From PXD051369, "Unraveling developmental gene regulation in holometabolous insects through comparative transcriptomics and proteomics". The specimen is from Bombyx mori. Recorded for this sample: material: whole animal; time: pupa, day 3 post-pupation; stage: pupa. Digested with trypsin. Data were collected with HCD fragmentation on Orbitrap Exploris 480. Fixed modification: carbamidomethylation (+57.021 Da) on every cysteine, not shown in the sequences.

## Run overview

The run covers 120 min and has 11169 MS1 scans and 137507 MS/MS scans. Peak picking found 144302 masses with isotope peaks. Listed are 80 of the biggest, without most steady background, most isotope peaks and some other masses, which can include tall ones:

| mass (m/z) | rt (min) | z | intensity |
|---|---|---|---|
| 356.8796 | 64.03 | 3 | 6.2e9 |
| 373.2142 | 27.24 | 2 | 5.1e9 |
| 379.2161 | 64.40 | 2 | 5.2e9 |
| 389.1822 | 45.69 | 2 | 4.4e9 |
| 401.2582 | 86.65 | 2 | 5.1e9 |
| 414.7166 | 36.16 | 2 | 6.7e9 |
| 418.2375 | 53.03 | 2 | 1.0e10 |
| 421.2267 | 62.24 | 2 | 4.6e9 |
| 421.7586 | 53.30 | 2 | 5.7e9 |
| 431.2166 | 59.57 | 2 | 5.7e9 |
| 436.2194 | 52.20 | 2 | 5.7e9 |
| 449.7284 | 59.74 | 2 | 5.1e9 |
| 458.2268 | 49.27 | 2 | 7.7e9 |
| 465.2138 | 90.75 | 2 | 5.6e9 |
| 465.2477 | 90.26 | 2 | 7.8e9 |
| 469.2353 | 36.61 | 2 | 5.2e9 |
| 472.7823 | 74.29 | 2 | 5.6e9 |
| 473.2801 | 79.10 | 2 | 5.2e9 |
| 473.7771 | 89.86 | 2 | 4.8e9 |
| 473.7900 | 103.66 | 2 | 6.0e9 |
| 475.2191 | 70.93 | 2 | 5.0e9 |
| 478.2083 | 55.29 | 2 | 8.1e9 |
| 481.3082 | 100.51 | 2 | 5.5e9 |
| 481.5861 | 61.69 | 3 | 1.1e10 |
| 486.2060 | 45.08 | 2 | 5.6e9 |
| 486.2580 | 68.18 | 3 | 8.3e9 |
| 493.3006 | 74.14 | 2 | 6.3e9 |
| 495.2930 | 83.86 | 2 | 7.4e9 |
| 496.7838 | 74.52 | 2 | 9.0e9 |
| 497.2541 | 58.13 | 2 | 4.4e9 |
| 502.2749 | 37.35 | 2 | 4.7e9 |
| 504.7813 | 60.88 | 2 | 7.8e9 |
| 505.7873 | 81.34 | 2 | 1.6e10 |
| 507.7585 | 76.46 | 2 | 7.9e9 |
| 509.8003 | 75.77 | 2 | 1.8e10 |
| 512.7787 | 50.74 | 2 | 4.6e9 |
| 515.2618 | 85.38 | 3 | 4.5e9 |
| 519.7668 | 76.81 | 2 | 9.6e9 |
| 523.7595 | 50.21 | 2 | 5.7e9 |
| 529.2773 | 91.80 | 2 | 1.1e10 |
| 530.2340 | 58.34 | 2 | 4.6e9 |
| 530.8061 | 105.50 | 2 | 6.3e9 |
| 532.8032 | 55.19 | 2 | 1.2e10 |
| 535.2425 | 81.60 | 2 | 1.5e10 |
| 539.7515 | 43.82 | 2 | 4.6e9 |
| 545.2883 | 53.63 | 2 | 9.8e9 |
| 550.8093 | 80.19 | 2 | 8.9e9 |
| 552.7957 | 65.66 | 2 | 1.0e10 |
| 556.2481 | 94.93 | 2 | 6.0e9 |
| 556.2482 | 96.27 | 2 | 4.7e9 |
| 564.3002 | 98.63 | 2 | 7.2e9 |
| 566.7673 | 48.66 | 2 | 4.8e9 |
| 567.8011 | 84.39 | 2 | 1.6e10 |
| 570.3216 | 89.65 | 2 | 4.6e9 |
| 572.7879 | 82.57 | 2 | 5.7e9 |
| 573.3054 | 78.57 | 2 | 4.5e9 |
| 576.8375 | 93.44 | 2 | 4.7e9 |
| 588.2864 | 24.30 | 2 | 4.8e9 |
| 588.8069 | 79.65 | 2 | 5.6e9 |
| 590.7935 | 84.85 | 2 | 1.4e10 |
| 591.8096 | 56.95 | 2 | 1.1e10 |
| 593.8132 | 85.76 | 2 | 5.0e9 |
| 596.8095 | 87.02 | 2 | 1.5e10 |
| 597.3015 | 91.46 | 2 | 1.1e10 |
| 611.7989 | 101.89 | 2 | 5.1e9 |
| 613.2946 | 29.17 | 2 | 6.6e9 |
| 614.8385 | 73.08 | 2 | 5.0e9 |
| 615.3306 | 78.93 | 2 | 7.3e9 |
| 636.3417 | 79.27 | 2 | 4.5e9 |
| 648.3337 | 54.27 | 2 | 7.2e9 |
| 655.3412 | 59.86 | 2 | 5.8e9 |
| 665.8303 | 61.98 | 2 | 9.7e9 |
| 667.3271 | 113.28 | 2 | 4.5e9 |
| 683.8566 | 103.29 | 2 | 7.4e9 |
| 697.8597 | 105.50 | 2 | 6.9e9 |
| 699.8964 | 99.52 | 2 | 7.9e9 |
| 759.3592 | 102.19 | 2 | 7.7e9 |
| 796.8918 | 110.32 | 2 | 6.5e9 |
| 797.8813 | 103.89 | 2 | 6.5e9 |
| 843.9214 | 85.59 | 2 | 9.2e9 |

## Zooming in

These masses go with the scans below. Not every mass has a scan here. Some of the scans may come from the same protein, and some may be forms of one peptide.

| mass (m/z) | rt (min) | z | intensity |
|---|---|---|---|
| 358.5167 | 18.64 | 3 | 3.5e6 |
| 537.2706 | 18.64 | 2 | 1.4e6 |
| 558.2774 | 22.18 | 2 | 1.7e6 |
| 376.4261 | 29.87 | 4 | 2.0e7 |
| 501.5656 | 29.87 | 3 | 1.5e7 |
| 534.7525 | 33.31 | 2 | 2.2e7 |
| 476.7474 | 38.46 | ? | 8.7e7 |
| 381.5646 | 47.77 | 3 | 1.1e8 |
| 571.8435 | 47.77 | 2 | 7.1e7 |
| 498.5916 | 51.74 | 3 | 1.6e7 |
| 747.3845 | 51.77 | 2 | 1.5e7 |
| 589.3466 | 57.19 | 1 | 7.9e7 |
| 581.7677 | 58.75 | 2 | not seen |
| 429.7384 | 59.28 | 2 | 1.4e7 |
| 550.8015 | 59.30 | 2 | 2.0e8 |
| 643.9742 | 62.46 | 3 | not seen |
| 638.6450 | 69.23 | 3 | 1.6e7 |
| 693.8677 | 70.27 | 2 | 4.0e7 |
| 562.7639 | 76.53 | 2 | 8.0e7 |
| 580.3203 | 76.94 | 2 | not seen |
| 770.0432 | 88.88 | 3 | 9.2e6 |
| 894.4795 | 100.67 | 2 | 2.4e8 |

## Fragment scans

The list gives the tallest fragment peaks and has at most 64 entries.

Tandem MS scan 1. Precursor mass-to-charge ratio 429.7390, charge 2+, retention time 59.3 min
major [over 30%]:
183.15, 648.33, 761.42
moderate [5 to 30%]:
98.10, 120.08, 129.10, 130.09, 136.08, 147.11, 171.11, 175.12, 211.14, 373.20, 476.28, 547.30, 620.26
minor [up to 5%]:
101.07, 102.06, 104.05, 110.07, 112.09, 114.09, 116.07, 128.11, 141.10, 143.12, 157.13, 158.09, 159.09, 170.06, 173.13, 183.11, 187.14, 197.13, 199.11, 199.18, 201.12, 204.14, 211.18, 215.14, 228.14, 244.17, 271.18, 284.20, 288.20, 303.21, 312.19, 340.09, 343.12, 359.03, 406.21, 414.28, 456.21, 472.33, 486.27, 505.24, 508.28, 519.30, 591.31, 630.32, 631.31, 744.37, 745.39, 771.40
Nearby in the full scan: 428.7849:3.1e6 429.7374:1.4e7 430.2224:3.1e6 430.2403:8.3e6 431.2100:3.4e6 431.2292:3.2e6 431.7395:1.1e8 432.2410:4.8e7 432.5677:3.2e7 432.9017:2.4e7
Interpreted peaks: y(1) at 175.12, y(2) at 288.20, y(4) at 476.28, y(5) at 591.31, y(6) at 648.33, y(7) at 761.42, b(2) at 211.14, y(1)-NH3 at 158.09, y(2)-NH3 at 271.18, y(6)-H2O at 630.32, y(6)-NH3 at 631.31, a(2) at 183.15, internal IG-CO at 143.12, internal IG at 171.11, internal TL-CO at 187.14, internal TL-H2O at 197.13, internal TL at 215.14, imm(R-NH3) at 112.09
Leading candidate: PIGDSTLR
Reliability: secure
Alternative assignments: none close
Source protein: KETTIN (Bmkettin, Q8T103)

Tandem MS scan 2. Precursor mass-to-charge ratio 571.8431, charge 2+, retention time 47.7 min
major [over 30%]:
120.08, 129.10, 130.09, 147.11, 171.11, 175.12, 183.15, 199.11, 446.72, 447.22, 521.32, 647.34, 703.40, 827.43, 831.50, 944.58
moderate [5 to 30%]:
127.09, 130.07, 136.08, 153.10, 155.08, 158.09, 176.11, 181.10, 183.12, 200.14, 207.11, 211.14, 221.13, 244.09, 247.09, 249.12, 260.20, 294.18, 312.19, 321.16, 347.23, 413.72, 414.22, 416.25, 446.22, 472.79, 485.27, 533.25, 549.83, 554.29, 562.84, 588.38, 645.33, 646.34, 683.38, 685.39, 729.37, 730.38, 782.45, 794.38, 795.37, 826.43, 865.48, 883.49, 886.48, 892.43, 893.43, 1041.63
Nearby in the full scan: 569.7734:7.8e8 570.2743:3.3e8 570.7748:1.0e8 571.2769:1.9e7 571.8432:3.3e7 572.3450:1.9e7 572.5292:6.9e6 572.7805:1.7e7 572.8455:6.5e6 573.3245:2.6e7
Interpreted peaks: y(1) at 147.11, y(2) at 260.20, y(3) at 347.23, y(5) at 588.38, y(6) at 703.40, y(7) at 831.50, y(7)^2 at 416.25, y(8) at 944.58, y(8)^2 at 472.79, y(9) at 1041.63, y(9)^2 at 521.32, b(2) at 199.11, b(3) at 312.19, b(6) at 683.38, b(8) at 883.49, y(1)-H2O at 129.10, y(1)-NH3 at 130.09, y(6)-H2O at 685.39, b(2)-H2O at 181.10, b(3)-H2O at 294.18, b(8)-H2O at 865.48, a(2) at 171.11, p-H2O^2 at 562.84, internal PI-CO at 183.15, internal PI at 211.14, internal DQ at 244.09, internal IKDQ at 485.27
Leading candidate: TPIKDQISIK
Reliability: secure
Alternative assignments: none close
Source protein: KETTIN (Bmkettin, Q8T103)

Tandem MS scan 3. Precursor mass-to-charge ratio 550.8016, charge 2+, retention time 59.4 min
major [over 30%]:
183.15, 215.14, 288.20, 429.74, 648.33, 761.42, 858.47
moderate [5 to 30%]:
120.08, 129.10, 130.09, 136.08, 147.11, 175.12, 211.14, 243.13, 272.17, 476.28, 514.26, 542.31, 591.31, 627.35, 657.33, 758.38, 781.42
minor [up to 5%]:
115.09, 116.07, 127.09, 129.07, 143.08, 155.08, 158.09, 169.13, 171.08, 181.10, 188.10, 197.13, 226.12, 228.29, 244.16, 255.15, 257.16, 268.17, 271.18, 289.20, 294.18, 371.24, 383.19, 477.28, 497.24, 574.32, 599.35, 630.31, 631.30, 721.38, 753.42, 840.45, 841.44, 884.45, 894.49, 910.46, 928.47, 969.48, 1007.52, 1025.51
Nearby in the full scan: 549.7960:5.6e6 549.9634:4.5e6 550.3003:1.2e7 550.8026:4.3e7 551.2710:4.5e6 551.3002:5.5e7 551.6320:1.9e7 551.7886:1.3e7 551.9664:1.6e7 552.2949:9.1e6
Compared with scan 1, the neutral mass is about 242.13 Da heavier. The two peak together, so the shorter may have broken off the longer in the ion source. Shared peaks include that scan's y(1), y(2), y(4), y(5), y(6) and y(7).
Interpreted peaks: y(1) at 175.12, y(2) at 288.20, y(4) at 476.28, y(5) at 591.31, y(6) at 648.33, y(7) at 761.42, y(8) at 858.47, y(8)^2 at 429.74, b(2) at 243.13, y(1)-NH3 at 158.09, y(2)-NH3 at 271.18, y(8)-NH3 at 841.44, a(2) at 215.14, internal PI-CO at 183.15, internal PI at 211.14, internal PIG at 268.17
Leading candidate: LEPIGDSTLR
Reliability: secure
Alternative assignments: none close
Source protein: KETTIN (Bmkettin, Q8T103)
Looks chimeric with: KGAQEIPGLTDGNVPR (3+, m/z 551.30): y(2) at 272.17, b(5) at 514.26, y(5) at 542.31, b(6) at 627.35, y(6) at 657.33, y(7) at 758.38, b(8) at 781.42

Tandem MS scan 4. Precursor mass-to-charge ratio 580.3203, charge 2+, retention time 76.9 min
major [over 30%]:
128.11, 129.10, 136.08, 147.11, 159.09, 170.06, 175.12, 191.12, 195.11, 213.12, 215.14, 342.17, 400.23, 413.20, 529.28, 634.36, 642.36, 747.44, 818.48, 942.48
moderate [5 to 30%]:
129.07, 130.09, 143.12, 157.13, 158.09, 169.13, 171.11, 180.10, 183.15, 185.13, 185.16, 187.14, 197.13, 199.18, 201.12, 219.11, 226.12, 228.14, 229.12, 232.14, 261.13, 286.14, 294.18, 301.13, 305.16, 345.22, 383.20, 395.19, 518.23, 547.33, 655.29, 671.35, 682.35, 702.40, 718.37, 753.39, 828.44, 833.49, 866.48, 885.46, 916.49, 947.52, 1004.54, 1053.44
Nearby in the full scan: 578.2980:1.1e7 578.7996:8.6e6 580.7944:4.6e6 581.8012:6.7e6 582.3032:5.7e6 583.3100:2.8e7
Interpreted peaks: y(1) at 175.12, y(5) at 547.33, y(6) at 634.36, y(7) at 747.44, y(8) at 818.48, y(9) at 947.52, y(10) at 1004.54, b(2) at 213.12, b(3) at 342.17, b(4) at 413.20, y(1)-NH3 at 158.09, b(2)-H2O at 195.11, b(4)-H2O at 395.19, a(1) at 128.11, a(2) at 185.13
Leading candidate: (ac)-LGEAISTASIR
Reliability: probable
Alternative assignments: none close
Source protein: KETTIN (Bmkettin, Q8T103)

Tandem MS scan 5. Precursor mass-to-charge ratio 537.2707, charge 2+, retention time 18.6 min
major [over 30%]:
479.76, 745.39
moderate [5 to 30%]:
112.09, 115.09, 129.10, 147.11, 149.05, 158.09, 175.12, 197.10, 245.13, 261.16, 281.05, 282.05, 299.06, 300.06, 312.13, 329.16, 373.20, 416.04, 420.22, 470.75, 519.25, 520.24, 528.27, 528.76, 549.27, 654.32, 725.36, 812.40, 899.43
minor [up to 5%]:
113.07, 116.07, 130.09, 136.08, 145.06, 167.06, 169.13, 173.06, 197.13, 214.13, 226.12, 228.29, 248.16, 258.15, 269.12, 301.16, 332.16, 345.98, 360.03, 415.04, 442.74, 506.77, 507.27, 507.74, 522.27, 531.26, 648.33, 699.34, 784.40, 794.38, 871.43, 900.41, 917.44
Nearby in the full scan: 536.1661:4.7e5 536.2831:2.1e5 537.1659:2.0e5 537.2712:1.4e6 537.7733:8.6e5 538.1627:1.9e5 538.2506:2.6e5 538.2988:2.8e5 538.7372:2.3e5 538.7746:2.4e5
Interpreted peaks: y(1) at 175.12, y(4) at 420.22, y(5) at 549.27, y(6) at 648.33, y(7) at 745.39, y(7)^2 at 373.20, y(9)^2 at 479.76, b(2) at 173.06, b(3) at 329.16, b(6) at 654.32, b(7) at 725.36, b(8) at 812.40, b(9) at 899.43, y(1)-NH3 at 158.09, y(2)-NH3 at 245.13, y(3)-NH3 at 332.16, y(8)-NH3^2 at 442.74, y(9)-H2O^2 at 470.75, b(3)-NH3 at 312.13, b(5)-H2O at 507.27, b(8)-H2O at 794.38, a(2) at 145.06, a(3) at 301.16, a(8) at 784.40, a(9) at 871.43, p-H2O^2 at 528.27, p-NH3^2 at 528.76, internal PV-CO at 169.13, internal PV at 197.13, internal GR at 214.13, imm(R-NH3) at 112.09
Leading candidate: DGRPVEASSR
Reliability: secure
Alternative assignments: none close
Source protein: KETTIN (Bmkettin, Q8T103)

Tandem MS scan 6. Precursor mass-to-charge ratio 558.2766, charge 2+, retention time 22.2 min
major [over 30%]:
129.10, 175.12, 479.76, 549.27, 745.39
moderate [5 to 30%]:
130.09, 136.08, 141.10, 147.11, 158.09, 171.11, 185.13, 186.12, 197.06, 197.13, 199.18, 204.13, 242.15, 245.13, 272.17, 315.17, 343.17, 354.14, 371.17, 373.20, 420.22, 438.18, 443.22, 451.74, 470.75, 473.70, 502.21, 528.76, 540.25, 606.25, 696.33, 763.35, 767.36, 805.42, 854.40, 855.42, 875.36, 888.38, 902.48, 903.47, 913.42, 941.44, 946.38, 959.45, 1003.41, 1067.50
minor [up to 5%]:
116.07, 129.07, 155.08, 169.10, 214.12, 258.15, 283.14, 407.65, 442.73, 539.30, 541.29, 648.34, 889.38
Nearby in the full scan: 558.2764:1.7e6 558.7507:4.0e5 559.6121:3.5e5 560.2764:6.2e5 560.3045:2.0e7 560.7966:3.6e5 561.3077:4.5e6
Compared with scan 5, the neutral mass is about 42.01 Da heavier. The peaks in common include scan 5's y(1), y(4), y(5), y(6), y(7), y(7)^2 and y(9)^2. Moved by the same mass: that scan's b(3) to 371.17, b(6) to 696.33, b(7) to 767.36, b(8) to 854.40, b(9) to 941.44.
Interpreted peaks: y(1) at 175.12, y(4) at 420.22, y(5) at 549.27, y(6) at 648.34, y(7) at 745.39, y(7)^2 at 373.20, y(9)^2 at 479.76, b(3) at 371.17, b(6) at 696.33, b(7) at 767.36, b(8) at 854.40, b(9) at 941.44, y(1)-NH3 at 158.09, y(2)-NH3 at 245.13, y(8)-NH3^2 at 442.73, y(9)-H2O^2 at 470.75, b(2)-H2O at 197.06, b(3)-NH3 at 354.14, a(3) at 343.17, internal PV at 197.13
Leading candidate: (ac)-DGRPVEASSR
Reliability: probable
Alternative assignments: none close
Source protein: KETTIN (Bmkettin, Q8T103)

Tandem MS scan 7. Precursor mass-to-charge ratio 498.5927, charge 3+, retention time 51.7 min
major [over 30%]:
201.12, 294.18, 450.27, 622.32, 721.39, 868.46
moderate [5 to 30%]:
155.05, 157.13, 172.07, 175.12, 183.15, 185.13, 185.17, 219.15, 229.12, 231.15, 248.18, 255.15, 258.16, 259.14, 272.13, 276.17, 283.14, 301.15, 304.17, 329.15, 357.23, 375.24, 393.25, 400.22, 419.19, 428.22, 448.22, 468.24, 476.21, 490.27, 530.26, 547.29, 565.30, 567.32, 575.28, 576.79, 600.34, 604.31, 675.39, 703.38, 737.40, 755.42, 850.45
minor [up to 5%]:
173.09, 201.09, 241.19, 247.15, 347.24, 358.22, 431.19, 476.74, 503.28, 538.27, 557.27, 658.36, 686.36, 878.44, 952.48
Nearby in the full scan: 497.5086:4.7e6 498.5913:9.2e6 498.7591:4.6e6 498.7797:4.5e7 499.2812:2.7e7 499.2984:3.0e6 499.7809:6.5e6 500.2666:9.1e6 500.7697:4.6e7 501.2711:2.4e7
Interpreted peaks: y(5) at 503.28, y(6) at 600.34, y(7) at 737.40, y(9) at 952.48, y(9)^2 at 476.74, y(11)^2 at 576.79, b(2) at 229.12, y(9)-NH3^2 at 468.24, a(2) at 201.12
Leading candidate: DIIAESQHPGGLEK
Reliability: probable
Alternative assignments: none close
Source protein: KETTIN (Bmkettin, Q8T103)
Looks chimeric with: KFVGDGVFK (2+, m/z 498.78): b(2) at 276.17, y(2) at 294.18, b(3) at 375.24, y(3) at 393.25, y(4) at 450.27, b(5) at 547.29, y(5) at 565.30, b(6) at 604.31, y(6) at 622.32, b(7) at 703.38, y(7) at 721.39, b(8) at 850.45, y(8) at 868.46

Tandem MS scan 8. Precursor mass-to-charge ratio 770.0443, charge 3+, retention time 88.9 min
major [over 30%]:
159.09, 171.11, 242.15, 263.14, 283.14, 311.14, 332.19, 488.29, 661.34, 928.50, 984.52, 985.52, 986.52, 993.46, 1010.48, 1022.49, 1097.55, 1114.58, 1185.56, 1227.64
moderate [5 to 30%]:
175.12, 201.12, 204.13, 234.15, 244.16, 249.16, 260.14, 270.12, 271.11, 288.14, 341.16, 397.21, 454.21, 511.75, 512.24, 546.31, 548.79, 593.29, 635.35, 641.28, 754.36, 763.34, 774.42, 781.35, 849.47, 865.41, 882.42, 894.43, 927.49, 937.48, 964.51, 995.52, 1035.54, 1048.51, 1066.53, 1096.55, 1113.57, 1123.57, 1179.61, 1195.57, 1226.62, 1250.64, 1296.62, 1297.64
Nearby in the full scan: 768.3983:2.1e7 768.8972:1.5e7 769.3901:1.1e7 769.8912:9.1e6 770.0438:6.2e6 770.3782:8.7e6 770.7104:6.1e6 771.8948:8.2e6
Interpreted peaks: y(2) at 234.15, y(3) at 397.21, y(4) at 512.24, y(5) at 641.28, y(6) at 754.36, y(7) at 882.42, y(8) at 1010.48, y(9) at 1123.57, b(4) at 454.21, b(7) at 781.35, b(8) at 894.43, b(9) at 1022.49, b(9)^2 at 511.75, b(10) at 1185.56, b(10)^2 at 593.29, y(7)-NH3 at 865.41, y(8)-NH3 at 993.46, b(7)-H2O at 763.34
Leading candidate: TSQHPETLQYIQQLEDYSK
Reliability: secure
Alternative assignments: none close
Source protein: KETTIN (Bmkettin, Q8T103)

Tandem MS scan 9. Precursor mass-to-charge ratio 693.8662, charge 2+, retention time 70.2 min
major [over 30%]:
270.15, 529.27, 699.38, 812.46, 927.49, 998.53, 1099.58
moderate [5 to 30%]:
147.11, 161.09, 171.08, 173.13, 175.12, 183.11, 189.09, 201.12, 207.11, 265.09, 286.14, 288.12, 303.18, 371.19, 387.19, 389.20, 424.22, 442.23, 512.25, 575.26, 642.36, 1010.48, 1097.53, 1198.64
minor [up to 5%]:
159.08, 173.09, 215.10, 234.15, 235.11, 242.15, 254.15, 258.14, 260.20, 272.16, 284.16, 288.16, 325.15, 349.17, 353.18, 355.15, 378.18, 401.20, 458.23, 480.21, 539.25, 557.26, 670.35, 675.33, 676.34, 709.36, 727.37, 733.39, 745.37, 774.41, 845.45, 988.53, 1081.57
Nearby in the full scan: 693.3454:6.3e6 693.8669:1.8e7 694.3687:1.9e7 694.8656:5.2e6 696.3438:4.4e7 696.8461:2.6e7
Interpreted peaks: y(1) at 175.12, y(2) at 303.18, y(4) at 529.27, y(5) at 642.36, y(6) at 699.38, y(7) at 812.46, y(8) at 927.49, y(9) at 998.53, y(10) at 1099.58, y(11) at 1198.64, b(2) at 189.09, b(3) at 288.16, b(4) at 389.20, b(8) at 745.37, y(4)-NH3 at 512.25, y(10)-H2O at 1081.57, b(2)-H2O at 171.08, b(3)-H2O at 270.15, b(4)-H2O at 371.19, b(5)-H2O at 442.23, b(6)-H2O at 557.26, b(7)-H2O at 670.35, b(8)-H2O at 727.37, a(2) at 161.09, internal TA at 173.09, internal TV-CO at 173.13, internal TV-H2O at 183.11, internal TV at 201.12, internal VTA-H2O at 254.15, internal VTA at 272.16, internal TAD at 288.12, internal VTAD at 387.19, internal TADL at 401.20
Leading candidate: STVTADLGIPEQR
Reliability: secure
Alternative assignments: none close
Source protein: KETTIN (Bmkettin, Q8T103)

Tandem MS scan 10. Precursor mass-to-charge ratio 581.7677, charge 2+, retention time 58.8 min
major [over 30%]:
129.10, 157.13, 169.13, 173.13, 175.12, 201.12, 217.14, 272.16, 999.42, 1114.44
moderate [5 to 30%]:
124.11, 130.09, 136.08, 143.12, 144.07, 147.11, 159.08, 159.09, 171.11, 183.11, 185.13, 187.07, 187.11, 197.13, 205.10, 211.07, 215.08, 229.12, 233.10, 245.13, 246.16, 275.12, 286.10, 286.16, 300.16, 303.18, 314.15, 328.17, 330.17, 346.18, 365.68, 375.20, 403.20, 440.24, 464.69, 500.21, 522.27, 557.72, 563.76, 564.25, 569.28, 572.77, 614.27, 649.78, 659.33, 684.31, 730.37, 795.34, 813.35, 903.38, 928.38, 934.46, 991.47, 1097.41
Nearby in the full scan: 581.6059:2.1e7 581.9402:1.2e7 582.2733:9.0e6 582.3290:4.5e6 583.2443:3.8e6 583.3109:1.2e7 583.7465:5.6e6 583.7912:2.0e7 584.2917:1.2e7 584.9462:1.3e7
Interpreted peaks: y(1) at 175.12, y(2) at 246.16, y(3) at 375.20, y(4) at 522.27, y(5) at 659.33, y(5)^2 at 330.17, y(6) at 730.37, y(6)^2 at 365.68, y(8) at 934.46, y(9) at 991.47, b(3) at 286.10, b(2)-H2O at 211.07, a(1) at 144.07, p-H2O^2 at 572.77
Leading candidate: (ac)-EGGFAHFEAR
Reliability: favoured
Alternative assignments: none close
Source protein: KETTIN (Bmkettin, Q8T103), if the peptide is right

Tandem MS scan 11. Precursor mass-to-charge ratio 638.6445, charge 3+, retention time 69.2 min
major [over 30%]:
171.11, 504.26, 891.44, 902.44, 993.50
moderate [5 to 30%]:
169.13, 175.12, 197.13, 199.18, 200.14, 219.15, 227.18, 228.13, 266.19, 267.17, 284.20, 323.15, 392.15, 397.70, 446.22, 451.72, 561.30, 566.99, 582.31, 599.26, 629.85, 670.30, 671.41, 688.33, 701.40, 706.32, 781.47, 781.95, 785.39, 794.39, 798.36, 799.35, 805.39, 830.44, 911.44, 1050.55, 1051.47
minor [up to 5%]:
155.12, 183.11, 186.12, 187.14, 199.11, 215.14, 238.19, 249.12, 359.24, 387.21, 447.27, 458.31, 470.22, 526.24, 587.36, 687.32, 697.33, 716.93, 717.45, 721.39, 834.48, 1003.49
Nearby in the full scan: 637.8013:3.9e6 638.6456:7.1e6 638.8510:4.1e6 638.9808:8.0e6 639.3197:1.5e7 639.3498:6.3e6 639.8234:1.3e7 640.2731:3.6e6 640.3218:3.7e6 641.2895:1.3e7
Interpreted peaks: y(1) at 175.12, y(4) at 504.26, y(6) at 706.32, y(7) at 805.39, y(8) at 902.44, y(8)^2 at 451.72, y(9) at 1003.49, b(3) at 323.15, b(4) at 470.22, b(5) at 599.26, b(6) at 670.30, b(7) at 798.36, b(8) at 911.44, y(16)-H2O^2 at 891.44
Leading candidate: NAHFEAQLTPVSDPTMR
Reliability: secure
Alternative assignments: none close
Source protein: KETTIN (Bmkettin, Q8T103)
Looks chimeric with: IICPPGMAYGAK (2+, m/z 639.32): b(2) at 227.18, b(3) at 387.21, y(7) at 697.33, y(8) at 794.39, y(10) at 1051.47

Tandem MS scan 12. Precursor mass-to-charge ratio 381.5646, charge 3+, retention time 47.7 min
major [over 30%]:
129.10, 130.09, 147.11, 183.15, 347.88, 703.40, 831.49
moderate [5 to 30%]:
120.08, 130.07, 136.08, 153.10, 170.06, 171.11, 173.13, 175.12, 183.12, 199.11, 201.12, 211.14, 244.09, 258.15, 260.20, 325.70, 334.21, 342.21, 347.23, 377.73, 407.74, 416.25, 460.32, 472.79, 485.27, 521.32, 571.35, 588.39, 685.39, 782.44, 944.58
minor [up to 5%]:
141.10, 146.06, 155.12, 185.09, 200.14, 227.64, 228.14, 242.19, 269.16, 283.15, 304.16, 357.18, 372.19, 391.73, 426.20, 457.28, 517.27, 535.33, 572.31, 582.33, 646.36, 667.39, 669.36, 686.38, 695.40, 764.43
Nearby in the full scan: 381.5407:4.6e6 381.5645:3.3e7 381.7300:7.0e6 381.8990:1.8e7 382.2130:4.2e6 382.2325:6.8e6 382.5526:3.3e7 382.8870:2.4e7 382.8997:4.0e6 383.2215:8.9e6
Same neutral mass as scan 2, at another charge and at about the same time. Shared peaks include scan 2's y(2), y(3), y(6), y(7), y(7)^2, y(8), y(8)^2 and y(9)^2.
Interpreted peaks: y(1) at 147.11, y(2) at 260.20, y(3) at 347.23, y(4) at 460.32, y(6) at 703.40, y(7) at 831.49, y(7)^2 at 416.25, y(8) at 944.58, y(8)^2 at 472.79, y(9)^2 at 521.32, y(9)^3 at 347.88, b(2) at 199.11, y(1)-H2O at 129.10, y(1)-NH3 at 130.09, y(2)-H2O at 242.19, y(5)-NH3 at 571.35, y(6)-H2O at 685.39, y(7)-NH3^2 at 407.74, b(5)-H2O^2 at 269.16, a(2) at 171.11, internal IS-CO at 173.13, internal IS-H2O at 183.12, internal PI-CO at 183.15, internal IS at 201.12, internal PI at 211.14, internal DQ at 244.09, internal DQI at 357.18, internal KDQ at 372.19, internal IKDQ at 485.27, internal PIKDQ at 582.33
Leading candidate: TPIKDQISIK
Reliability: secure
Alternative assignments: none close
Source protein: KETTIN (Bmkettin, Q8T103)

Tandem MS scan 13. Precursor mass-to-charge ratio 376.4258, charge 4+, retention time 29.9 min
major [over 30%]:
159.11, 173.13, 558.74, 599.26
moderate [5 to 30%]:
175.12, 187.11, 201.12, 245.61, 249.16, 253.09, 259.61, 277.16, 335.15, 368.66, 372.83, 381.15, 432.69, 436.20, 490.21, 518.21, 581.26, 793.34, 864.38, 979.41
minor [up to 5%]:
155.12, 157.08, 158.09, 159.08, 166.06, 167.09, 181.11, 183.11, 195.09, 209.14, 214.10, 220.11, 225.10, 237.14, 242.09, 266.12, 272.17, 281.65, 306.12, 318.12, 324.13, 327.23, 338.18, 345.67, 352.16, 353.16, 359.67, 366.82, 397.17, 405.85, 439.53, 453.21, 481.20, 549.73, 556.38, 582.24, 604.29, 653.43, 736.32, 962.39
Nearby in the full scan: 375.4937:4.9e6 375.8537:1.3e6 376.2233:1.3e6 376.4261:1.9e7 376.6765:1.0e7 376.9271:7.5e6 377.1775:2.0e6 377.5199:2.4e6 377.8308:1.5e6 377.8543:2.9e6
Interpreted peaks: y(1) at 175.12, y(2) at 335.15, y(3) at 436.20, y(4) at 599.26, y(5) at 736.32, y(5)^2 at 368.66, y(6) at 793.34, y(6)^2 at 397.17, y(7) at 864.38, y(7)^2 at 432.69, y(8) at 979.41, y(8)^2 at 490.21, y(9)^2 at 558.74, y(9)^3 at 372.83, y(10)^3 at 405.85, y(11)^3 at 439.53, b(2) at 187.11, y(1)-NH3 at 158.09, y(2)-NH3 at 318.12, y(8)-H2O^2 at 481.20, y(9)-H2O^2 at 549.73, a(2) at 159.11, internal GH-CO at 167.09, internal VT-CO at 173.13, internal VT-H2O at 183.11, internal GH at 195.09, internal VT at 201.12, internal VH-CO at 209.14, internal HD-CO at 225.10, internal VH at 237.14, internal HD at 253.09, internal AGH at 266.12, internal TVH at 338.18, internal VHD at 352.16, internal HDAG at 381.15, internal TVHD at 453.21
Leading candidate: SVTVHDAGHYTCR
Reliability: secure
Alternative assignments: none close
Source protein: KETTIN (Bmkettin, Q8T103)

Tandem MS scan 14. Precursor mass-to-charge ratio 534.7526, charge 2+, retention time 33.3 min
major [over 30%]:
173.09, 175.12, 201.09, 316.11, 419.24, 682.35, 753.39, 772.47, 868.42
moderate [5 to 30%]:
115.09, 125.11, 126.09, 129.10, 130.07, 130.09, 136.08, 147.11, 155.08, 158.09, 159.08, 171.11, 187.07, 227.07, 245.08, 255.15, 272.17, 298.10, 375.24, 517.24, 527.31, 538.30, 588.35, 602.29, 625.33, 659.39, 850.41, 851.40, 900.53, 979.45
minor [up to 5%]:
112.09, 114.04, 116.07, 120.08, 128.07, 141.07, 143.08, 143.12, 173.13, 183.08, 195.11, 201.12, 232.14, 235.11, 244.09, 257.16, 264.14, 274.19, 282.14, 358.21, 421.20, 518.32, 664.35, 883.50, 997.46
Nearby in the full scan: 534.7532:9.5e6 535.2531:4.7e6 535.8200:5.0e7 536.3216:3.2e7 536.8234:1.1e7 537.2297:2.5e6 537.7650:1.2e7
Interpreted peaks: y(1) at 175.12, y(2) at 274.19, y(3) at 375.24, y(4) at 538.30, y(5) at 625.33, y(6) at 682.35, y(7) at 753.39, y(8) at 868.42, y(9) at 997.46, b(2) at 201.09, b(3) at 316.11, y(1)-NH3 at 158.09, y(2)-NH3 at 257.16, y(3)-NH3 at 358.21, y(6)-H2O at 664.35, y(8)-H2O at 850.41, y(9)-H2O at 979.45, b(2)-H2O at 183.08, b(3)-H2O at 298.10, a(2) at 173.09, internal DA-CO at 159.08, internal DA at 187.07, internal ED-H2O at 227.07, internal DAG at 244.09, internal ED at 245.08, imm(R-NH3) at 112.09, imm(Y) at 136.08
Leading candidate: AEDAGSYTVR
Reliability: secure
Alternative assignments: none close
Source protein: KETTIN (Bmkettin, Q8T103)

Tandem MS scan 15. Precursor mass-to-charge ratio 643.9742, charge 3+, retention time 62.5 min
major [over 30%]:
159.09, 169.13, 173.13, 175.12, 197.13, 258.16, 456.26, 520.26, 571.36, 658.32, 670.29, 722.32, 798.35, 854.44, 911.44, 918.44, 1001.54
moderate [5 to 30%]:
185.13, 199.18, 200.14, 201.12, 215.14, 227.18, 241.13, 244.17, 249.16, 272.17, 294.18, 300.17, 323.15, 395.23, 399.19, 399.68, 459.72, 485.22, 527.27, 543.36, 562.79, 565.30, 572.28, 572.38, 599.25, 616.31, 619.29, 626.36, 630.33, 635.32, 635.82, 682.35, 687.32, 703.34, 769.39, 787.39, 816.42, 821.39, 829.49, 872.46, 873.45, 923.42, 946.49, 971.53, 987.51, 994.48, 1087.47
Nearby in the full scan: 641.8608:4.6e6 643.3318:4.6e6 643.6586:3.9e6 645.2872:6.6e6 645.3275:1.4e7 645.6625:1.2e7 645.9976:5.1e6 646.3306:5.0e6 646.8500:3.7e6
Compared with scan 11, this peptide measures about 15.99 Da heavier. The peaks in common include scan 11's b(3), b(5), b(6), b(7), b(8) and y(1). Moved by the same mass, divided by the ion's charge: that scan's y(4) to 520.26, y(6) to 722.32, y(7) to 821.39, y(8) to 918.44, y(8)^2 to 459.72.
Interpreted peaks: y(1) at 175.12, y(4) at 520.26, y(6) at 722.32, y(7) at 821.39, y(8) at 918.44, y(8)^2 at 459.72, b(3) at 323.15, b(5) at 599.25, b(6) at 670.29, b(7) at 798.35, b(7)^2 at 399.68, b(8) at 911.44, y(4)-CH4SO at 456.26, y(6)-CH4SO at 658.32, y(8)-CH4SO at 854.44, b(9)-H2O at 994.48, internal PVSD at 399.19, internal AHFE at 485.22
Leading candidate: NAHFEAQLTPVSDPTM(ox)R
Reliability: secure
Alternative assignments: none close
Source protein: KETTIN (Bmkettin, Q8T103)

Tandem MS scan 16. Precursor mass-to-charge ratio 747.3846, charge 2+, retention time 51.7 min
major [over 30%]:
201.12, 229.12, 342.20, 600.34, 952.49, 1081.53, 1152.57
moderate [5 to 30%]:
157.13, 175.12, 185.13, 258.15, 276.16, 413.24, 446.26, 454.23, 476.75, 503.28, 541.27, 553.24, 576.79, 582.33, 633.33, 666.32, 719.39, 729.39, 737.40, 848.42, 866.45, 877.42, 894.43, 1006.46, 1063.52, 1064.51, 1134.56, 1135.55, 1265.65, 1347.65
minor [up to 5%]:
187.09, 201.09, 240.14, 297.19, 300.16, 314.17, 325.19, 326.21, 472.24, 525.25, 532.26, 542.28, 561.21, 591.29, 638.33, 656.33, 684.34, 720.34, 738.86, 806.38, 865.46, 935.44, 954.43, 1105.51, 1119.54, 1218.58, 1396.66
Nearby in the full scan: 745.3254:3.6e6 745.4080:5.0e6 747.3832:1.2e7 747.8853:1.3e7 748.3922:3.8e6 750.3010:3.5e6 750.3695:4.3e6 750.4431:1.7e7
Same neutral mass as scan 7, at another charge and at about the same time. The peaks in common include scan 7's b(2), y(5), y(6), y(7), y(9), y(9)^2 and y(11)^2.
Interpreted peaks: y(2) at 276.16, y(4) at 446.26, y(5) at 503.28, y(6) at 600.34, y(7) at 737.40, y(8) at 865.46, y(9) at 952.49, y(9)^2 at 476.75, y(10) at 1081.53, y(10)^2 at 541.27, y(11) at 1152.57, y(11)^2 at 576.79, y(12) at 1265.65, y(12)^2 at 633.33, b(2) at 229.12, b(3) at 342.20, b(4) at 413.24, b(5) at 542.28, b(8) at 894.43, b(13) at 1347.65, y(2)-H2O at 258.15, y(6)-H2O at 582.33, y(7)-H2O at 719.39, y(8)-NH3 at 848.42, y(10)-H2O at 1063.52, y(10)-NH3 at 1064.51, y(10)-H2O^2 at 532.26, y(11)-H2O at 1134.56, a(2) at 201.12, internal IA-CO at 157.13, internal IA at 185.13, internal AE at 201.09, internal GLE at 300.16, internal IAE at 314.17, internal PGGL at 325.19, internal PGGLE at 454.23
Leading candidate: DIIAESQHPGGLEK
Reliability: secure
Alternative assignments: none close
Source protein: KETTIN (Bmkettin, Q8T103)

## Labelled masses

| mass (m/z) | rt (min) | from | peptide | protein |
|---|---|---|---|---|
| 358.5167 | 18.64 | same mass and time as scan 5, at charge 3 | DGRPVEASSR | Bmkettin |
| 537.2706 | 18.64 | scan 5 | DGRPVEASSR | Bmkettin |
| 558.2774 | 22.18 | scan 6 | (ac)-DGRPVEASSR | Bmkettin |
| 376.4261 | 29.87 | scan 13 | SVTVHDAGHYTCR | Bmkettin |
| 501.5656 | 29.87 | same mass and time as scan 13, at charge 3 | SVTVHDAGHYTCR | Bmkettin |
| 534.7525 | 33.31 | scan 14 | AEDAGSYTVR | Bmkettin |
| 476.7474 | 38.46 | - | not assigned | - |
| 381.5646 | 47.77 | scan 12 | TPIKDQISIK | Bmkettin |
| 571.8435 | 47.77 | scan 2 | TPIKDQISIK | Bmkettin |
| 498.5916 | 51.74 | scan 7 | DIIAESQHPGGLEK | Bmkettin |
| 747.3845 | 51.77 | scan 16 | DIIAESQHPGGLEK | Bmkettin |
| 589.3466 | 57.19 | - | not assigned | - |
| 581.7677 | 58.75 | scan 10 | (ac)-EGGFAHFEAR (uncertain) | Bmkettin, if the peptide is right |
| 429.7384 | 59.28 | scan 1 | PIGDSTLR | Bmkettin |
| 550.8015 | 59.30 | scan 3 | LEPIGDSTLR | Bmkettin |
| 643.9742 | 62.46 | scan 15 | NAHFEAQLTPVSDPTM(ox)R | Bmkettin |
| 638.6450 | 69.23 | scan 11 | NAHFEAQLTPVSDPTMR | Bmkettin |
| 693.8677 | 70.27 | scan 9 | STVTADLGIPEQR | Bmkettin |
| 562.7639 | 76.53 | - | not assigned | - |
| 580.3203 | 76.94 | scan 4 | (ac)-LGEAISTASIR | Bmkettin |
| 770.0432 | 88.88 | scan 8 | TSQHPETLQYIQQLEDYSK | Bmkettin |
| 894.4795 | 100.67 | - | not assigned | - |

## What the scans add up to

- Scans 1, 2, 3, 4, 5, 6, 7, 8, 9, 11, 12, 13, 14, 15 and 16: 11 peptides of KETTIN (Bmkettin, Q8T103). These scans cover residues 737-755, 787-803, 837-846, 851-861, 866-878, 914-923, 934-943, 949-958, 974-986 and 1007-1020 of its 4816 residues. Scan 10 may belong here too.